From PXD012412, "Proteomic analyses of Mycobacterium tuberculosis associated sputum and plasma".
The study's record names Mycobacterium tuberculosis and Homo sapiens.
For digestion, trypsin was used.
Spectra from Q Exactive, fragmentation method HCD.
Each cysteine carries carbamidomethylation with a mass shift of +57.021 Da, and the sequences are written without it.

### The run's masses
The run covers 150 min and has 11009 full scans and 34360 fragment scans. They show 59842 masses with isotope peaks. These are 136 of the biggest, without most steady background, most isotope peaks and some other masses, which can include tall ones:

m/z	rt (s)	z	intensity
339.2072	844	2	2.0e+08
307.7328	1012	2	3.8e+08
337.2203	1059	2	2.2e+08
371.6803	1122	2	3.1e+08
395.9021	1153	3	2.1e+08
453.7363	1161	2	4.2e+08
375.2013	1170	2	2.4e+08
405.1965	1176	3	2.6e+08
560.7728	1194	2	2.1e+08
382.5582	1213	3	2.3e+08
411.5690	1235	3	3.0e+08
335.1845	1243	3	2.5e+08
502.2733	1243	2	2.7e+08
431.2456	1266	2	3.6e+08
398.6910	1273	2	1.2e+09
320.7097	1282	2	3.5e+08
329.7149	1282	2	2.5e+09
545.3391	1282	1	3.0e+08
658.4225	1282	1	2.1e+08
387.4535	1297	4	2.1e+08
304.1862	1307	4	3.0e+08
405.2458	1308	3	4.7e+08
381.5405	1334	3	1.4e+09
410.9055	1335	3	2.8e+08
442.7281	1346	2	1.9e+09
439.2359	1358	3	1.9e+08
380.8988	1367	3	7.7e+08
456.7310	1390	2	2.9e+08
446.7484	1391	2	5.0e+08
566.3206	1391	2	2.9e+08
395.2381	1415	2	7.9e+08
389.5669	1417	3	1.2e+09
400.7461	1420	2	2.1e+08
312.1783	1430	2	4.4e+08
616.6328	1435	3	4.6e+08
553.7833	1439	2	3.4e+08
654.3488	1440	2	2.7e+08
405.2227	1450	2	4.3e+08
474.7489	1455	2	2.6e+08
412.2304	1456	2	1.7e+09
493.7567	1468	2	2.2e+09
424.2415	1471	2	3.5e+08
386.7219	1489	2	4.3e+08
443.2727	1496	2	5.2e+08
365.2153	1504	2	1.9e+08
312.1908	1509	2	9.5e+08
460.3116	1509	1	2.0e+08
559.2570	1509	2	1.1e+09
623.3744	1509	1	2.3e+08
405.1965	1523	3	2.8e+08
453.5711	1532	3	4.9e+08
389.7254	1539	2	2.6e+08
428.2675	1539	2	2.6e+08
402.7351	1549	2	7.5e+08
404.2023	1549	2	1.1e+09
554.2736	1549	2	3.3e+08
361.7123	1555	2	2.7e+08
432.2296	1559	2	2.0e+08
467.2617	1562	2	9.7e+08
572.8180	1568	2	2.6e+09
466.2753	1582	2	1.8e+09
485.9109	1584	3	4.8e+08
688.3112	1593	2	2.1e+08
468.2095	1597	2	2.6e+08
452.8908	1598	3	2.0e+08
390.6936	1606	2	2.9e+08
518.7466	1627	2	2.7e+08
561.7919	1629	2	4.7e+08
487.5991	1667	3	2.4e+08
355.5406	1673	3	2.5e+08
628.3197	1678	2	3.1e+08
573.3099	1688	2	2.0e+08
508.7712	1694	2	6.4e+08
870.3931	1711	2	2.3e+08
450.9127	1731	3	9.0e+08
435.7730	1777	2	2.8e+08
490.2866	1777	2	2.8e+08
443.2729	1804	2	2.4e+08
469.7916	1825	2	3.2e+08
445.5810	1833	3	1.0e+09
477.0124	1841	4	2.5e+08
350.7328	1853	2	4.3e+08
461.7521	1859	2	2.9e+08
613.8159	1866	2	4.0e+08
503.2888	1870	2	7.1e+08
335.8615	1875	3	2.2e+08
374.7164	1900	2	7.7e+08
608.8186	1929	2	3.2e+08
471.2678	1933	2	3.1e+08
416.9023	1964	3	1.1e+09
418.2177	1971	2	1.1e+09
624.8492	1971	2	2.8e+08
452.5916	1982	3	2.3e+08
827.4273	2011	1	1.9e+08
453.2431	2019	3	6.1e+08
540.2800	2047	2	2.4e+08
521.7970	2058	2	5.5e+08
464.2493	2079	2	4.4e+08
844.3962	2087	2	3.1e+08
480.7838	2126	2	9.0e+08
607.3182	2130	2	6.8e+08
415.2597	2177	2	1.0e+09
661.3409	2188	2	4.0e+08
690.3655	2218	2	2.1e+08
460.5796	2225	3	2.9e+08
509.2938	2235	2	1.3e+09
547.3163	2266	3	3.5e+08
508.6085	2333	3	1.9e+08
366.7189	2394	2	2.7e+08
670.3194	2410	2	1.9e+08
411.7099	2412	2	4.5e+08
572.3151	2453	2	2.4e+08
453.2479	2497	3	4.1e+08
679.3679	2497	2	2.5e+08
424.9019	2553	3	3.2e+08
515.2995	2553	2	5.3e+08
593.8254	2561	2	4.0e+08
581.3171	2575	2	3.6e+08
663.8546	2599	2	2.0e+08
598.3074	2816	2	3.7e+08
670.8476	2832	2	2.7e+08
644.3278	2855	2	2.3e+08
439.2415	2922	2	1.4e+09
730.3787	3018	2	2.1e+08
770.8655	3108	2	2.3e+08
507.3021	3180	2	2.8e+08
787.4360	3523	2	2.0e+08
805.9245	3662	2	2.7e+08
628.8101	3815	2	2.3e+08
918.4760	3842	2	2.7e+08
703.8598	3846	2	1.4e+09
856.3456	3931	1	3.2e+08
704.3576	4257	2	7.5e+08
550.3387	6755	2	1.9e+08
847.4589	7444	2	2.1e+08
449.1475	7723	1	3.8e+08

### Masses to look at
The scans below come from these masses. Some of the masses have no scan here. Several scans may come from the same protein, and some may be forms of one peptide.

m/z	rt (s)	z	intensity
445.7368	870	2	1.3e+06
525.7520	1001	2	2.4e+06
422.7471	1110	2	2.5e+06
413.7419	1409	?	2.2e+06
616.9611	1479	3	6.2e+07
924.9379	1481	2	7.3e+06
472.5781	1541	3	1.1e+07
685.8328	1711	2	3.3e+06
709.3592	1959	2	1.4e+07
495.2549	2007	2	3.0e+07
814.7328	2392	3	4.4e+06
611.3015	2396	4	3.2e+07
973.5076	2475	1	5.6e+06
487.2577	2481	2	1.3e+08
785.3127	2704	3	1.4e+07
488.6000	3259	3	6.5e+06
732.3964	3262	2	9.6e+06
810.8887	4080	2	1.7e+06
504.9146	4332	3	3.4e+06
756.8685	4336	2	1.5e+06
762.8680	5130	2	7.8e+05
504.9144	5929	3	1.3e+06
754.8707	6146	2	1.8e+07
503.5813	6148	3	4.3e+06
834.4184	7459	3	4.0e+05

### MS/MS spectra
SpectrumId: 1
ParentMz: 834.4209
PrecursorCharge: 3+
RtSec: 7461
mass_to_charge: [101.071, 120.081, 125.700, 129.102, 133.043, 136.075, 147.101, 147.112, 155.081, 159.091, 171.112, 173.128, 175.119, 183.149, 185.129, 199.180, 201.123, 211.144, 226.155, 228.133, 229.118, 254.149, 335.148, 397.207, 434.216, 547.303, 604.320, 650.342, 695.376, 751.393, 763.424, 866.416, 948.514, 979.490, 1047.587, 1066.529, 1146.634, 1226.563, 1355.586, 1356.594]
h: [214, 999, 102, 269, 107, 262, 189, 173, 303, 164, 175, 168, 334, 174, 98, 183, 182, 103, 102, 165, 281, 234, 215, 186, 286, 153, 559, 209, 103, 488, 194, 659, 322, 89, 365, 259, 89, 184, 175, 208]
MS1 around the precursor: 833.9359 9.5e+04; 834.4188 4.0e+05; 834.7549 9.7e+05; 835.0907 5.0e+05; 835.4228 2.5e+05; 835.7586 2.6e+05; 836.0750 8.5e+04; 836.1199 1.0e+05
Ions assigned: 175.119 -> y1 +R, 335.148 -> y2 +C, 434.216 -> y3 +V, 547.303 -> y4 +L, 604.320 -> y5 +G, 751.393 -> y6 +F, 866.416 -> y7 +D, 979.490 -> y8 +L, 1066.529 -> y9 +S, 1226.563 -> y10 +C, 1355.586 -> y11 +E, 155.081 -> b2 +PG, 254.149 -> b3 +V, 650.342 -> b7, 763.424 -> b8 +L, 948.514 -> b10 +GQ, 1047.587 -> b11 +V, 1146.634 -> b12 +V, 226.155 -> a3, 171.112 -> internal LG, 173.128 -> internal SL-CO, 183.149 -> internal PL-CO, 201.123 -> internal SL, 211.144 -> internal PL, 228.133 -> internal QV, 229.118 -> internal VE, 397.207 -> internal PLGE, 101.071 -> immonium Q, 120.081 -> immonium F, 133.043 -> immonium C(cam), 1356.594 -> y11 M+1
Call: PGVPLGELGQVVECSLDFGLVCR (99%)
Source protein: Mucin-5B (MUC5B, Q9HC84)

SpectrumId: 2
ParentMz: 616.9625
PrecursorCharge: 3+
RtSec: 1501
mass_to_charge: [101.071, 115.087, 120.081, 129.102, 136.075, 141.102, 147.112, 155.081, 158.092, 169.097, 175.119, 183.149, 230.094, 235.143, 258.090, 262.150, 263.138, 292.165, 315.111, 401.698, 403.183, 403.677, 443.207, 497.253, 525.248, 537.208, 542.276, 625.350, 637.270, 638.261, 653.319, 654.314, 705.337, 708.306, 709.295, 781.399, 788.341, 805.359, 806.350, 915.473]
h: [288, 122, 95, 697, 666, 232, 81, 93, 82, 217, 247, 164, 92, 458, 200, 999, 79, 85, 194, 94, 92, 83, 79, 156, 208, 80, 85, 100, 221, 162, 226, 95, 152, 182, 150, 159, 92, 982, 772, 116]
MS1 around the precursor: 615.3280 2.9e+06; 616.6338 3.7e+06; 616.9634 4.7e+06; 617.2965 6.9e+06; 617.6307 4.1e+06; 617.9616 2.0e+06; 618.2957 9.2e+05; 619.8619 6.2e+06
Ions assigned: 175.119 -> y1 +R, 262.150 -> y2 +S, 537.208 -> y4 +CN[+0.9840], 638.261 -> y5 +T, 709.295 -> y6 +A, 806.350 -> y7 +P, 403.677 -> y7++, 263.138 -> b2 +VY, 705.337 -> b6, 401.698 -> b7++ +P, 915.473 -> b8 +I, 158.092 -> y1-NH3, 788.341 -> y7-H2O, 235.143 -> a2, 141.102 -> internal PA-CO, 155.081 -> internal GP, 169.097 -> internal PA, 230.094 -> internal PC-CO, 258.090 -> internal PC, 292.165 -> internal YK, 315.111 -> internal PCG, 443.207 -> internal KPCG, 525.248 -> internal PCGPI, 101.071 -> immonium Q, 136.075 -> immonium Y
Call: VYKPCGPIQPATCN[+0.9840]SR (98%)
Source protein: Mucin-5B (MUC5B, Q9HC84)

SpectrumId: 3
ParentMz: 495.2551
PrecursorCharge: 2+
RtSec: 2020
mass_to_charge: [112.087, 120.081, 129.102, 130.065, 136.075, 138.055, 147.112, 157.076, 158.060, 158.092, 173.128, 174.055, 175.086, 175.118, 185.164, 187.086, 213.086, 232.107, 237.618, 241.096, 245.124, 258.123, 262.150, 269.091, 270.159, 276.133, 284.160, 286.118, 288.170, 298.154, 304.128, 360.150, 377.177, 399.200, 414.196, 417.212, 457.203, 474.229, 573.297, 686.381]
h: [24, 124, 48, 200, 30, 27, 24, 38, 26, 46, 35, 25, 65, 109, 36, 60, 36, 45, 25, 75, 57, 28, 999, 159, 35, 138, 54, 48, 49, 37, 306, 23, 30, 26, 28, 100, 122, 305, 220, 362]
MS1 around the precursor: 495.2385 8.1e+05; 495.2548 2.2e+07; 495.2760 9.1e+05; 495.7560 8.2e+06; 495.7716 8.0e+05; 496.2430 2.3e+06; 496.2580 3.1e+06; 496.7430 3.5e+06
Ions assigned: 175.118 -> y1 +R, 262.150 -> y2 +S, 377.177 -> y3 +D, 474.229 -> y4 +P, 237.618 -> y4++, 573.297 -> y5 +V, 686.381 -> y6 +L, 304.128 -> b2 +TW[+15.9949], 417.212 -> b3 +L, 158.092 -> y1-NH3, 245.124 -> y2-NH3, 360.150 -> y3-NH3, 457.203 -> y4-NH3, 286.118 -> b2-H2O, 399.200 -> b3-H2O, 276.133 -> a2, 213.086 -> internal PD, 112.087 -> immonium R-NH3
Call: TW[+15.9949]LVPDSR (75%)
Source protein: Mucin-5B (MUC5B, Q9HC84), if the peptide is right

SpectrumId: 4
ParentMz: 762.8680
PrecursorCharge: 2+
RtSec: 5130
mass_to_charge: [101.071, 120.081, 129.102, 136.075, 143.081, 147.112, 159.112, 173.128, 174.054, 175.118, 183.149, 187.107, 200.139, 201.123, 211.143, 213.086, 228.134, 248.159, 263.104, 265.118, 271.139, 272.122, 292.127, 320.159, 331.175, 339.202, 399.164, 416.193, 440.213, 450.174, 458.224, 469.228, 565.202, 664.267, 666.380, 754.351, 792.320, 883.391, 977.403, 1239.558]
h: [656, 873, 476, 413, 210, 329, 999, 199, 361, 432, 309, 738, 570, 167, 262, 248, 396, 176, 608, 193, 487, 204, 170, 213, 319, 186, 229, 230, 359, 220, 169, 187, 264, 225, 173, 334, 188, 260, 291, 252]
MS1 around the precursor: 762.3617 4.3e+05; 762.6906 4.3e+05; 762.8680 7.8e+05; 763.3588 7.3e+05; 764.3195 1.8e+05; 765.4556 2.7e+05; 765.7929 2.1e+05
Ions assigned: 147.112 -> y1 +K, 754.351 -> y6, 883.391 -> y7 +E, 1239.558 -> y11, 187.107 -> b2 +SV, 458.224 -> b5 +VGD, 129.102 -> y1-H2O, 331.175 -> y2-H2O, 440.213 -> b5-H2O, 159.112 -> a2, 272.122 -> internal VGD, 120.081 -> immonium F
Call: SVVGDALEFGNSW[+15.9949]K (40%)
Source protein: Mucin-5B (MUC5B, Q9HC84), if the peptide is right

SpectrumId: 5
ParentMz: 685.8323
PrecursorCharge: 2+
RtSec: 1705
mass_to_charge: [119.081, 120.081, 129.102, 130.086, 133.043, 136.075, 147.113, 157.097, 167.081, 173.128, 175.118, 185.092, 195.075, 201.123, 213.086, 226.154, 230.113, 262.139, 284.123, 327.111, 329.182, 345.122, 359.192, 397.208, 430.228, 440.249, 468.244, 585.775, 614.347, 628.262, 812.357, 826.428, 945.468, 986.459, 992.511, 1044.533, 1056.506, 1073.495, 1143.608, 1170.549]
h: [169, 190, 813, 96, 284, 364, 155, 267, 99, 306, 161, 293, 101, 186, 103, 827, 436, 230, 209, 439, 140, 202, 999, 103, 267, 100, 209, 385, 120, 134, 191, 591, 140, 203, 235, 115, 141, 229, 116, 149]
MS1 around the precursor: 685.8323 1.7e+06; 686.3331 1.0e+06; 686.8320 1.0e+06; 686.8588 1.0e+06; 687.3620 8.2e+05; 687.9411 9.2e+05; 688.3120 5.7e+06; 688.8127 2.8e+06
Ions assigned: 262.139 -> y2 +KD, 359.192 -> y3 +P, 430.228 -> y4 +A, 614.347 -> y6 +AL, 826.428 -> y8 +PD, 986.459 -> y9 +C, 1073.495 -> y10 +S, 1170.549 -> y11 +P, 585.775 -> y11++, 201.123 -> b2 +LS, 173.128 -> a2, 284.123 -> internal PDA, 327.111 -> internal PSC-H2O, 345.122 -> internal PSC, 397.208 -> internal PDAL, 468.244 -> internal PDALA, 133.043 -> immonium C(cam)
Call: LSPSCPDALAPKD (99%)
Source protein: Mucin-5B (MUC5B, Q9HC84) (or a close relative)

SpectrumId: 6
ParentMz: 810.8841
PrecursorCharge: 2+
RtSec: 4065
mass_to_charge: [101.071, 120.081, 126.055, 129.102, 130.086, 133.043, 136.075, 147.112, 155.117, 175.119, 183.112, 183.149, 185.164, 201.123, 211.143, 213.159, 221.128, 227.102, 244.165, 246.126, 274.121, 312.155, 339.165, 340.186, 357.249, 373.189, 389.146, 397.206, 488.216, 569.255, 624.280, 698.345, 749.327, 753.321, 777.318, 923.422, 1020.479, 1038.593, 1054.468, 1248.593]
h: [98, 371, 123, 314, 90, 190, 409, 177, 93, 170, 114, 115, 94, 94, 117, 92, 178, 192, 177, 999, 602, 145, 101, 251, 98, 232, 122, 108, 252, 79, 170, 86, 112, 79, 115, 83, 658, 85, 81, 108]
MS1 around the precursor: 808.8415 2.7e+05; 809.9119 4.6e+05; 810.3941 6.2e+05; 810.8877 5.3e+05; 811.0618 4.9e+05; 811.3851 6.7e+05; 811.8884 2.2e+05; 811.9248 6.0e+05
Ions assigned: 147.112 -> y1 +K, 244.165 -> y2 +P, 624.280 -> y5 +GCY, 753.321 -> y6 +E, 923.422 -> y8 +GL, 1020.479 -> y9 +P, 1248.593 -> y11 +DL, 274.121 -> b2 +CL, 373.189 -> b3 +V, 488.216 -> b4 +D, 698.345 -> b6 +LP, 129.102 -> y1-H2O, 130.086 -> y1-NH3, 133.043 -> a1, 246.126 -> a2, 183.149 -> internal LP-CO, 185.164 -> internal LV-CO, 211.143 -> internal LP, 213.159 -> internal LV, 397.206 -> internal PGLE, 136.075 -> immonium Y
Call: CLVDLPGLEGCYPK (90%)
Source protein: Mucin-5B (MUC5B, Q9HC84)

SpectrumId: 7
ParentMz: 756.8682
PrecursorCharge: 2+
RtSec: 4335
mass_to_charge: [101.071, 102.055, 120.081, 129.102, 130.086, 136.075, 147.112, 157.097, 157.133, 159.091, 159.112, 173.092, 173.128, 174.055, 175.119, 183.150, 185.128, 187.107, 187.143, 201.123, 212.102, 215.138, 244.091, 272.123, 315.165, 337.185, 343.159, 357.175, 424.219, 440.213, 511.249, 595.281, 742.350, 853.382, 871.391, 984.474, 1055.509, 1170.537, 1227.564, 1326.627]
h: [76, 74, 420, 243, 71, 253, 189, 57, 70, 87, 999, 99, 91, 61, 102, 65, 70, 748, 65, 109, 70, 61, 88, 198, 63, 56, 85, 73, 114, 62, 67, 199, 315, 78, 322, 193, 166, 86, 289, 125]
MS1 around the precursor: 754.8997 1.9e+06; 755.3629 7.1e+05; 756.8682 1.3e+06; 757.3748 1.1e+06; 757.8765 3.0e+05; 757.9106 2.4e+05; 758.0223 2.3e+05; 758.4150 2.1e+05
Ions assigned: 147.112 -> y1 +K, 337.185 -> y2 +W[+3.9949], 424.219 -> y3 +S, 595.281 -> y5 +GN, 742.350 -> y6 +F, 871.391 -> y7 +E, 984.474 -> y8 +L, 1055.509 -> y9 +A, 1170.537 -> y10 +D, 1227.564 -> y11 +G, 1326.627 -> y12 +V, 187.107 -> b2 +SV, 129.102 -> y1-H2O, 130.086 -> y1-NH3, 853.382 -> y7-H2O, 440.213 -> b5-H2O, 511.249 -> b6-H2O, 159.112 -> a2, 157.097 -> internal VG, 157.133 -> internal AL-CO, 185.128 -> internal AL, 244.091 -> internal GDA, 272.123 -> internal VGD, 343.159 -> internal VGDA, 357.175 -> internal GDAL, 102.055 -> immonium E, 120.081 -> immonium F, 159.091 -> immonium W
Call: SVVGDALEFGNSW[+3.9949]K (90%)
Source protein: Mucin-5B (MUC5B, Q9HC84)

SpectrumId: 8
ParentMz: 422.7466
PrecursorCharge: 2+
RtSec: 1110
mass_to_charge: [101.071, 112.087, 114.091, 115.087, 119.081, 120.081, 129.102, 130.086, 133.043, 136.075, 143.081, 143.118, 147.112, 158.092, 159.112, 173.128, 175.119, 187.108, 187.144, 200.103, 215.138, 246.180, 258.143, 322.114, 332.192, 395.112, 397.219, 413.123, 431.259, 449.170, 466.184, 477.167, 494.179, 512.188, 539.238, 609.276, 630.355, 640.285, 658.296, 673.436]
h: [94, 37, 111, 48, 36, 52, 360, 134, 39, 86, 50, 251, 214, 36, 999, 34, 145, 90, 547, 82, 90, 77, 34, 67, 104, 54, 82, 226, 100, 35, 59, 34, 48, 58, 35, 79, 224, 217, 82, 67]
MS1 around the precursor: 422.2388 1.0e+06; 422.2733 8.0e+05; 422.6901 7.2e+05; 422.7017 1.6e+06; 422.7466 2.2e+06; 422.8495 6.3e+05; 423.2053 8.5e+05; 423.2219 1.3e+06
Ions assigned: 147.112 -> y1 +K, 332.192 -> y3 +GQ, 431.259 -> y4 +V, 630.355 -> y6 +AQ, 215.138 -> b2 +TL, 129.102 -> y1-H2O, 130.086 -> y1-NH3, 258.143 -> y2-NH3, 187.144 -> a2, 101.071 -> immonium Q
Call: TLAQVGQK (95%)
Source protein: Mucin-5B (MUC5B, Q9HC84)

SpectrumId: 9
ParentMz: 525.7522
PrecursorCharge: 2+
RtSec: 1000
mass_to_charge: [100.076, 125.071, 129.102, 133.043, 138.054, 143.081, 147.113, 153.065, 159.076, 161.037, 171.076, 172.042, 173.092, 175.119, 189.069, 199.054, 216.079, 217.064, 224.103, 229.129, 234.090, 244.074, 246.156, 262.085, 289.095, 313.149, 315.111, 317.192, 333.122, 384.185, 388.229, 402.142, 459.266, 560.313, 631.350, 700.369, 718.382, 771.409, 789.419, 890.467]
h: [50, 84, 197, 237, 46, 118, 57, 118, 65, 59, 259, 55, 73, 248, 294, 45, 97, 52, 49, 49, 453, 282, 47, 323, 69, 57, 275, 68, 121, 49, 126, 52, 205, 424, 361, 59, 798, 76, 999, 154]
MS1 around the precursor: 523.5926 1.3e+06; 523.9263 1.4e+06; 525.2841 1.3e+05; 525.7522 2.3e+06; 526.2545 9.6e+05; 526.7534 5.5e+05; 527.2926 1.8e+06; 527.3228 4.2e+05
Ions assigned: 175.119 -> y1 +R, 246.156 -> y2 +A, 317.192 -> y3 +A, 388.229 -> y4 +A, 459.266 -> y5 +A, 560.313 -> y6 +T, 631.350 -> y7 +A, 718.382 -> y8 +S, 789.419 -> y9 +A, 890.467 -> y10 +T, 262.085 -> b2 +CT, 333.122 -> b3 +A, 229.129 -> y2-NH3, 700.369 -> y8-H2O, 771.409 -> y9-H2O, 244.074 -> b2-H2O, 315.111 -> b3-H2O, 402.142 -> b4-H2O, 133.043 -> a1, 234.090 -> a2, 143.081 -> internal AA, 159.076 -> internal AS, 173.092 -> internal TA
Call: CTASATAAAAR (99%)
Source protein: Mucin-5B (MUC5B, Q9HC84)

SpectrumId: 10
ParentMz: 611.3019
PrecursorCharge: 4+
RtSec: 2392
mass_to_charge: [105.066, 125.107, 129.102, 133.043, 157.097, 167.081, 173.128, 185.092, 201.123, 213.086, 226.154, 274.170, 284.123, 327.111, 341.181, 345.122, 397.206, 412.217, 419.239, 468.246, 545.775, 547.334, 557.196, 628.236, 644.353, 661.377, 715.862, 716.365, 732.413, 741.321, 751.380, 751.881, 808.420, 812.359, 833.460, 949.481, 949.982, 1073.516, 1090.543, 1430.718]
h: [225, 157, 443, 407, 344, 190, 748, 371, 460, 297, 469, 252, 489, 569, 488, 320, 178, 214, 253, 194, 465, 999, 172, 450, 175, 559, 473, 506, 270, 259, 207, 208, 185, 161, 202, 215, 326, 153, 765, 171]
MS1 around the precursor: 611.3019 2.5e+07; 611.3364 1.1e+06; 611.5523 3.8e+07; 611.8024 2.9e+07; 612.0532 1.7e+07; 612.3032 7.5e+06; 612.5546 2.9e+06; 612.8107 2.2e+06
Ions assigned: 547.334 -> y4, 274.170 -> y4++, 661.377 -> y5 +N, 732.413 -> y6 +A, 833.460 -> y7 +T, 1090.543 -> y9 +PC, 545.775 -> y9++, 1430.718 -> y12 +PKD, 715.862 -> y12++, 751.380 -> y13++ +A, 949.481 -> y17++, 201.123 -> b2 +LS, 129.102 -> y1-H2O, 644.353 -> y5-NH3, 1073.516 -> y9-NH3, 173.128 -> a2, 157.097 -> internal SP-CO, 167.081 -> internal SP-H2O, 185.092 -> internal SP, 213.086 -> internal PD, 226.154 -> internal PK, 284.123 -> internal PDA, 327.111 -> internal PSC-H2O, 341.181 -> internal PKD, 345.122 -> internal PSC, 397.206 -> internal PDAL, 412.217 -> internal APKD, 468.246 -> internal PDALA, 628.236 -> internal PSCPDA, 133.043 -> immonium C(cam), 716.365 -> y12++ M+1, 751.881 -> y13++ M+1, 949.982 -> y17++ M+1
Call: LSPSCPDALAPKDPCTANPFRK (90%)
Source protein: Mucin-5B (MUC5B, Q9HC84) (or a close relative)

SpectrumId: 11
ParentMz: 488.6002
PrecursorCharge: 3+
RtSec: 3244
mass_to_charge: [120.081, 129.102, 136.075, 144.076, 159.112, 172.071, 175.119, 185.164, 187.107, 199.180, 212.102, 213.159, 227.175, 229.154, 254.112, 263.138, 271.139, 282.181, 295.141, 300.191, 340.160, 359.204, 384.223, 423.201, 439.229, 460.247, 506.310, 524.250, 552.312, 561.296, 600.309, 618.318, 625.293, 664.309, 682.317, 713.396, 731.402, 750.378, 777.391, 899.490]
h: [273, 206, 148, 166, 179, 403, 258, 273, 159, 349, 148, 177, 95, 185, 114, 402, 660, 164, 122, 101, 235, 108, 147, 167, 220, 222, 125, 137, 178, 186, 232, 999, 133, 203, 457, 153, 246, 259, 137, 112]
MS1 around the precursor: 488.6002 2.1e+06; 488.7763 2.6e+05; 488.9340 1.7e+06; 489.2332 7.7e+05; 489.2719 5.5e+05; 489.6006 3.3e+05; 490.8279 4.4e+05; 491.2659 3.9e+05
Ions assigned: 175.119 -> y1 +R, 423.201 -> y3 +TM[+15.9949], 212.102 -> y3++, 524.250 -> y4 +T, 625.293 -> y5 +T, 682.317 -> y6 +G, 172.071 -> b2 +NG, 271.139 -> b3 +V, 384.223 -> b4 +L, 359.204 -> y3-CH4SO, 460.247 -> y4-CH4SO, 561.296 -> y5-CH4SO, 618.318 -> y6-CH4SO, 664.309 -> y6-H2O, 731.402 -> y7-CH4SO, 777.391 -> y7-H2O, 439.229 -> y8-NH3++, 254.112 -> b3-NH3, 552.312 -> b6-H2O, 144.076 -> a2, 282.181 -> internal LVS-H2O, 300.191 -> internal LVS
Call: NGVLVSVLGTTTM[+15.9949]R (99%)
Source protein: Mucin-5B (MUC5B, Q9HC84)

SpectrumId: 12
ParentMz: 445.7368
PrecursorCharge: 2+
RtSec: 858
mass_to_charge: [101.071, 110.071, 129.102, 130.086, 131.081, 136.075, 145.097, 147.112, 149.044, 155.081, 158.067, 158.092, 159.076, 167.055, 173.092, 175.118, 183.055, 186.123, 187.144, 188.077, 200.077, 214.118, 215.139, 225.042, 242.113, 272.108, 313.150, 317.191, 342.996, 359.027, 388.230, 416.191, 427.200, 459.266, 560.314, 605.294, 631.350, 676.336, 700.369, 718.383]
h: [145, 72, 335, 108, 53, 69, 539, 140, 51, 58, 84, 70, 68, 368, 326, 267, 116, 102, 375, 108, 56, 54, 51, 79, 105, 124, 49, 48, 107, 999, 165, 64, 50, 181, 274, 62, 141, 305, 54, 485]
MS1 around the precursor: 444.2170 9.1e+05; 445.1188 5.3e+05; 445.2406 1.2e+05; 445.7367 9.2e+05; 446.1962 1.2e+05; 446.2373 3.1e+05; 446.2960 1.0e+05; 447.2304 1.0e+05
Relative to scan 9, this peptide measures about 160.03 Da lighter. Recurring here: scan 9's y1, y3, y4, y5, y6, y7 and y8. Moved by the same mass: scan 9's b3 to 173.092 (b2 here).
Ions assigned: 175.118 -> y1 +R, 317.191 -> y3 +AA, 388.230 -> y4 +A, 459.266 -> y5 +A, 560.314 -> y6 +T, 631.350 -> y7 +A, 718.383 -> y8 +S, 173.092 -> b2 +TA, 158.092 -> y1-NH3, 700.369 -> y8-H2O, 155.081 -> b2-H2O, 242.113 -> b3-H2O, 313.150 -> b4-H2O, 145.097 -> a2, 131.081 -> internal AS-CO, 159.076 -> internal AS, 214.118 -> internal AAA
Call: TASATAAAAR (99%)
Source protein: Mucin-5B (MUC5B, Q9HC84)

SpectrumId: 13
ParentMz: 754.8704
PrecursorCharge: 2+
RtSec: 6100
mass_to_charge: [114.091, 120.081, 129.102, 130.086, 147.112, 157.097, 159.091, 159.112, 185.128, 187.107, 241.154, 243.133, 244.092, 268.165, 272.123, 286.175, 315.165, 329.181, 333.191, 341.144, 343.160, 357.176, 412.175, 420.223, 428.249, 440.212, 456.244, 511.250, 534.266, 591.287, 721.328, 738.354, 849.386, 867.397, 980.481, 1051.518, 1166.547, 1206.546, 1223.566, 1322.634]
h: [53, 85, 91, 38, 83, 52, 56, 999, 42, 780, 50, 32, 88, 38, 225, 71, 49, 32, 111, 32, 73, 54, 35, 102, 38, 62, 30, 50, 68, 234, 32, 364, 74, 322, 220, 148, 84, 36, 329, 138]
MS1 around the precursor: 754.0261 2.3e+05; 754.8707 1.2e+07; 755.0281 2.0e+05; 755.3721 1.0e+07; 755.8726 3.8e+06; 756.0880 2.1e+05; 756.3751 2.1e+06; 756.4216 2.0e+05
Against scan 7, the neutral mass is about 4.00 Da lighter. Shared peaks include scan 7's b2 and y1. Moved by the same mass: scan 7's y2 to 333.191, y3 to 420.223, y5 to 591.287, y6 to 738.354, y7 to 867.397.
Ions assigned: 147.112 -> y1 +K, 333.191 -> y2 +W, 420.223 -> y3 +S, 534.266 -> y4 +N, 591.287 -> y5 +G, 738.354 -> y6 +F, 867.397 -> y7 +E, 980.481 -> y8 +L, 1051.518 -> y9 +A, 1166.547 -> y10 +D, 1223.566 -> y11 +G, 1322.634 -> y12 +V, 187.107 -> b2 +SV, 286.175 -> b3 +V, 129.102 -> y1-H2O, 130.086 -> y1-NH3, 721.328 -> y6-NH3, 849.386 -> y7-H2O, 1206.546 -> y11-NH3, 268.165 -> b3-H2O, 440.212 -> b5-H2O, 511.250 -> b6-H2O, 159.112 -> a2, 157.097 -> internal VG, 185.128 -> internal AL, 243.133 -> internal LE, 244.092 -> internal GDA, 272.123 -> internal VGD, 343.160 -> internal VGDA, 357.176 -> internal GDAL, 120.081 -> immonium F, 159.091 -> immonium W
Call: SVVGDALEFGNSWK (99%)
Source protein: Mucin-5B (MUC5B, Q9HC84)

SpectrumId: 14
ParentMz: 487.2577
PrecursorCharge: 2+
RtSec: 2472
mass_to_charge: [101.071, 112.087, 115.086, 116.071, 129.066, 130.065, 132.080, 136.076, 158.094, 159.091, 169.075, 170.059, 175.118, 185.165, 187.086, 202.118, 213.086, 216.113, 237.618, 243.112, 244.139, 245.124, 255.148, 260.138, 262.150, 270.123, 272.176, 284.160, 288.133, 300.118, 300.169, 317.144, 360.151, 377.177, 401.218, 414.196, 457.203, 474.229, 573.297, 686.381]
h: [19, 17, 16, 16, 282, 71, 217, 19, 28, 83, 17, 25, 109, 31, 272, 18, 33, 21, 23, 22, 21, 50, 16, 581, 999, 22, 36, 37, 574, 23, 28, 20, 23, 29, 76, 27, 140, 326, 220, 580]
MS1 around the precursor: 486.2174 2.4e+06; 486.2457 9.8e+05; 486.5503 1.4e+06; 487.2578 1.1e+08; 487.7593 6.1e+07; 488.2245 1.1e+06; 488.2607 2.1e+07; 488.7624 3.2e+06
Ions assigned: 175.118 -> y1 +R, 262.150 -> y2 +S, 377.177 -> y3 +D, 474.229 -> y4 +P, 237.618 -> y4++, 573.297 -> y5 +V, 686.381 -> y6 +L, 288.133 -> b2 +TW, 401.218 -> b3 +L, 158.094 -> y1-NH3, 244.139 -> y2-H2O, 245.124 -> y2-NH3, 360.151 -> y3-NH3, 457.203 -> y4-NH3, 270.123 -> b2-H2O, 260.138 -> a2, 213.086 -> internal PD, 272.176 -> internal WL-CO, 300.118 -> internal PDS, 300.169 -> internal WL, 112.087 -> immonium R-NH3, 159.091 -> immonium W
Call: TWLVPDSR (99%)
Source protein: Mucin-5B (MUC5B, Q9HC84)

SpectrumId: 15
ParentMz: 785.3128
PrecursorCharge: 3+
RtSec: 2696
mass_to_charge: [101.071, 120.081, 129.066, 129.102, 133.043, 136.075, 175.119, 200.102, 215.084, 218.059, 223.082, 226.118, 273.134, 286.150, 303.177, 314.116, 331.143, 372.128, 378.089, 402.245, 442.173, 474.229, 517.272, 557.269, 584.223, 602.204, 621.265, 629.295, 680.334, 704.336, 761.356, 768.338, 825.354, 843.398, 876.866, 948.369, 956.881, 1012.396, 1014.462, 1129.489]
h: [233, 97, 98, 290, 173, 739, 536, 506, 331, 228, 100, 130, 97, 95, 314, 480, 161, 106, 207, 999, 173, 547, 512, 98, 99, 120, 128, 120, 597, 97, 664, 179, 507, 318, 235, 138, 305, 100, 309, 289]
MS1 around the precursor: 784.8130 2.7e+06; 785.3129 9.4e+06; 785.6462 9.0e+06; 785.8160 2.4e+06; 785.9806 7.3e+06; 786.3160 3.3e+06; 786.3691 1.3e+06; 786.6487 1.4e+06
Ions assigned: 175.119 -> y1 +R, 303.177 -> y3 +GA, 402.245 -> y4 +V, 517.272 -> y5 +D, 680.334 -> y6 +Y, 843.398 -> y7 +Y, 1014.462 -> y9 +GN, 1129.489 -> y10 +D, 629.295 -> y11++ +K, 768.338 -> y13++ +YD, 876.866 -> y15++ +GC, 956.881 -> y16++ +C, 1012.396 -> y17++ +Q[-17.0265], 331.143 -> b3 +CVA, 442.173 -> b4 +Q[-17.0265], 602.204 -> b5 +C, 286.150 -> y3-NH3, 948.369 -> y16-NH3++, 133.043 -> a1, 101.071 -> internal GA-CO, 129.066 -> internal GA, 218.059 -> internal CG, 378.089 -> internal CGC, 136.075 -> immonium Y
Call: CVAQ[-17.0265]CGCYDKDGNYYDVGAR (75%)
Source protein: Mucin-5B (MUC5B, Q9HC84), if the peptide is right

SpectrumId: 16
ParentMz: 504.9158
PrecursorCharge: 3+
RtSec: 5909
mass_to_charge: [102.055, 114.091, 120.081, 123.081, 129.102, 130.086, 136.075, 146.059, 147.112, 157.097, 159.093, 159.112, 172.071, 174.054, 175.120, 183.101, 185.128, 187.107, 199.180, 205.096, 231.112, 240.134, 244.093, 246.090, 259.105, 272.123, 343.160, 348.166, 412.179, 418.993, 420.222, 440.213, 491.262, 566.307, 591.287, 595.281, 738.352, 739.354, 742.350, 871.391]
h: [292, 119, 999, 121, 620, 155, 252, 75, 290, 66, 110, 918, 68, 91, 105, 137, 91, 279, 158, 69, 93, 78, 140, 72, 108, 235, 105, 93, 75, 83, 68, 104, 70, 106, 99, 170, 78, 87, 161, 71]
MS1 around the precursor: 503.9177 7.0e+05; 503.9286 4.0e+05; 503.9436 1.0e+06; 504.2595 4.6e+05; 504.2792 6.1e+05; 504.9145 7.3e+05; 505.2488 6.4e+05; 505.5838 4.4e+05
Ions assigned: nothing assigned
Call: unassigned

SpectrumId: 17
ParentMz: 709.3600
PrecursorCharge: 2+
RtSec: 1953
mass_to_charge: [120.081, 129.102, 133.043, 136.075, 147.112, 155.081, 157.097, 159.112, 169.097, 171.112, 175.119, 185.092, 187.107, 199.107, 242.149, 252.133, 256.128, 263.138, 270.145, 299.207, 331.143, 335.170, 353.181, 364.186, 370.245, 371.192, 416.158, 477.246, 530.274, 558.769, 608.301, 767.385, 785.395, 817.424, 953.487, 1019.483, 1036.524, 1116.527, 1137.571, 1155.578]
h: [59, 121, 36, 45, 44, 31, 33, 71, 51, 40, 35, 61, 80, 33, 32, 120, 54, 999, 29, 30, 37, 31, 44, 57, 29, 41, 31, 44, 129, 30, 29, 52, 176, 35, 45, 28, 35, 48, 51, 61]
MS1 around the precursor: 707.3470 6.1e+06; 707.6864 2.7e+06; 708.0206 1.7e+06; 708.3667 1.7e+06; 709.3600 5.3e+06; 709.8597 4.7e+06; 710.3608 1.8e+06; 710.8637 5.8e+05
Ions assigned: 263.138 -> y2 +PF, 364.186 -> y3 +T, 299.207 -> b3 +KAV, 370.245 -> b4 +A, 530.274 -> b5 +C, 785.395 -> b8 +PGT, 953.487 -> b10 +PA, 477.246 -> b10++, 1155.578 -> b12 +TT, 767.385 -> b8-H2O, 1036.524 -> b11-H2O, 1137.571 -> b12-H2O, 155.081 -> internal PG, 169.097 -> internal PA, 171.112 -> internal AV, 199.107 -> internal TP, 242.149 -> internal AVA, 252.133 -> internal TPA-H2O, 256.128 -> internal PGT, 270.145 -> internal TPA, 331.143 -> internal VAC, 353.181 -> internal PGTP, 371.192 -> internal TPAT, 416.158 -> internal CPGT, 120.081 -> immonium F, 133.043 -> immonium C(cam)
Call: KAVACPGTPATTPF (99%)
Source protein: Mucin-5B (MUC5B, Q9HC84)

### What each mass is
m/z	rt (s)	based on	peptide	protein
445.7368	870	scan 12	TASATAAAAR	MUC5B
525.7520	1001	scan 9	CTASATAAAAR	MUC5B
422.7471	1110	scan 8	TLAQVGQK	MUC5B
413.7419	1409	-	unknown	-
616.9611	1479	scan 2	VYKPCGPIQPATCN[+0.9840]SR	MUC5B
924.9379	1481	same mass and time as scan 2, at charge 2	VYKPCGPIQPATCN[+0.9840]SR	MUC5B
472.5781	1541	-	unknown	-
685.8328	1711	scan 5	LSPSCPDALAPKD	MUC5B (or a close relative)
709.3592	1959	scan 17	KAVACPGTPATTPF	MUC5B
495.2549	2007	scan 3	TW[+15.9949]LVPDSR (uncertain)	MUC5B, if the peptide is right
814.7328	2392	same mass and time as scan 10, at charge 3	LSPSCPDALAPKDPCTANPFRK	MUC5B (or a close relative)
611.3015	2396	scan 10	LSPSCPDALAPKDPCTANPFRK	MUC5B (or a close relative)
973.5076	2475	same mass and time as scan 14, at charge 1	TWLVPDSR	MUC5B
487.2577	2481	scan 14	TWLVPDSR	MUC5B
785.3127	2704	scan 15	CVAQ[-17.0265]CGCYDKDGNYYDVGAR (uncertain)	MUC5B, if the peptide is right
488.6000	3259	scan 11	NGVLVSVLGTTTM[+15.9949]R	MUC5B
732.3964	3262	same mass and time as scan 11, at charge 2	NGVLVSVLGTTTM[+15.9949]R	MUC5B
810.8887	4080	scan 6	CLVDLPGLEGCYPK	MUC5B
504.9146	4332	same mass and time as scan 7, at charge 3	SVVGDALEFGNSW[+3.9949]K	MUC5B
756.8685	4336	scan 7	SVVGDALEFGNSW[+3.9949]K	MUC5B
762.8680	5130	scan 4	SVVGDALEFGNSW[+15.9949]K (only a guess)	MUC5B, if the peptide is right
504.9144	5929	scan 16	unknown	-
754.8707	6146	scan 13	SVVGDALEFGNSWK	MUC5B
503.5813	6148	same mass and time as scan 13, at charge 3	SVVGDALEFGNSWK	MUC5B
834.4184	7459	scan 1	PGVPLGELGQVVECSLDFGLVCR	MUC5B

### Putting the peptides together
- Scans 1, 2, 5, 6, 7, 8, 9, 10, 11, 12, 13, 14 and 17: 12 peptides of Mucin-5B (MUC5B, Q9HC84). These scans cover residues 1043-1078, 1186-1199, 1298-1311, 1558-1565, 4180-4202, 5121-5131, 5174-5187, 5249-5256 and 5364-5379 of its 5762 residues. 2 of the peptides could also come from a close relative. Scans 3, 4 and 15 may belong here too.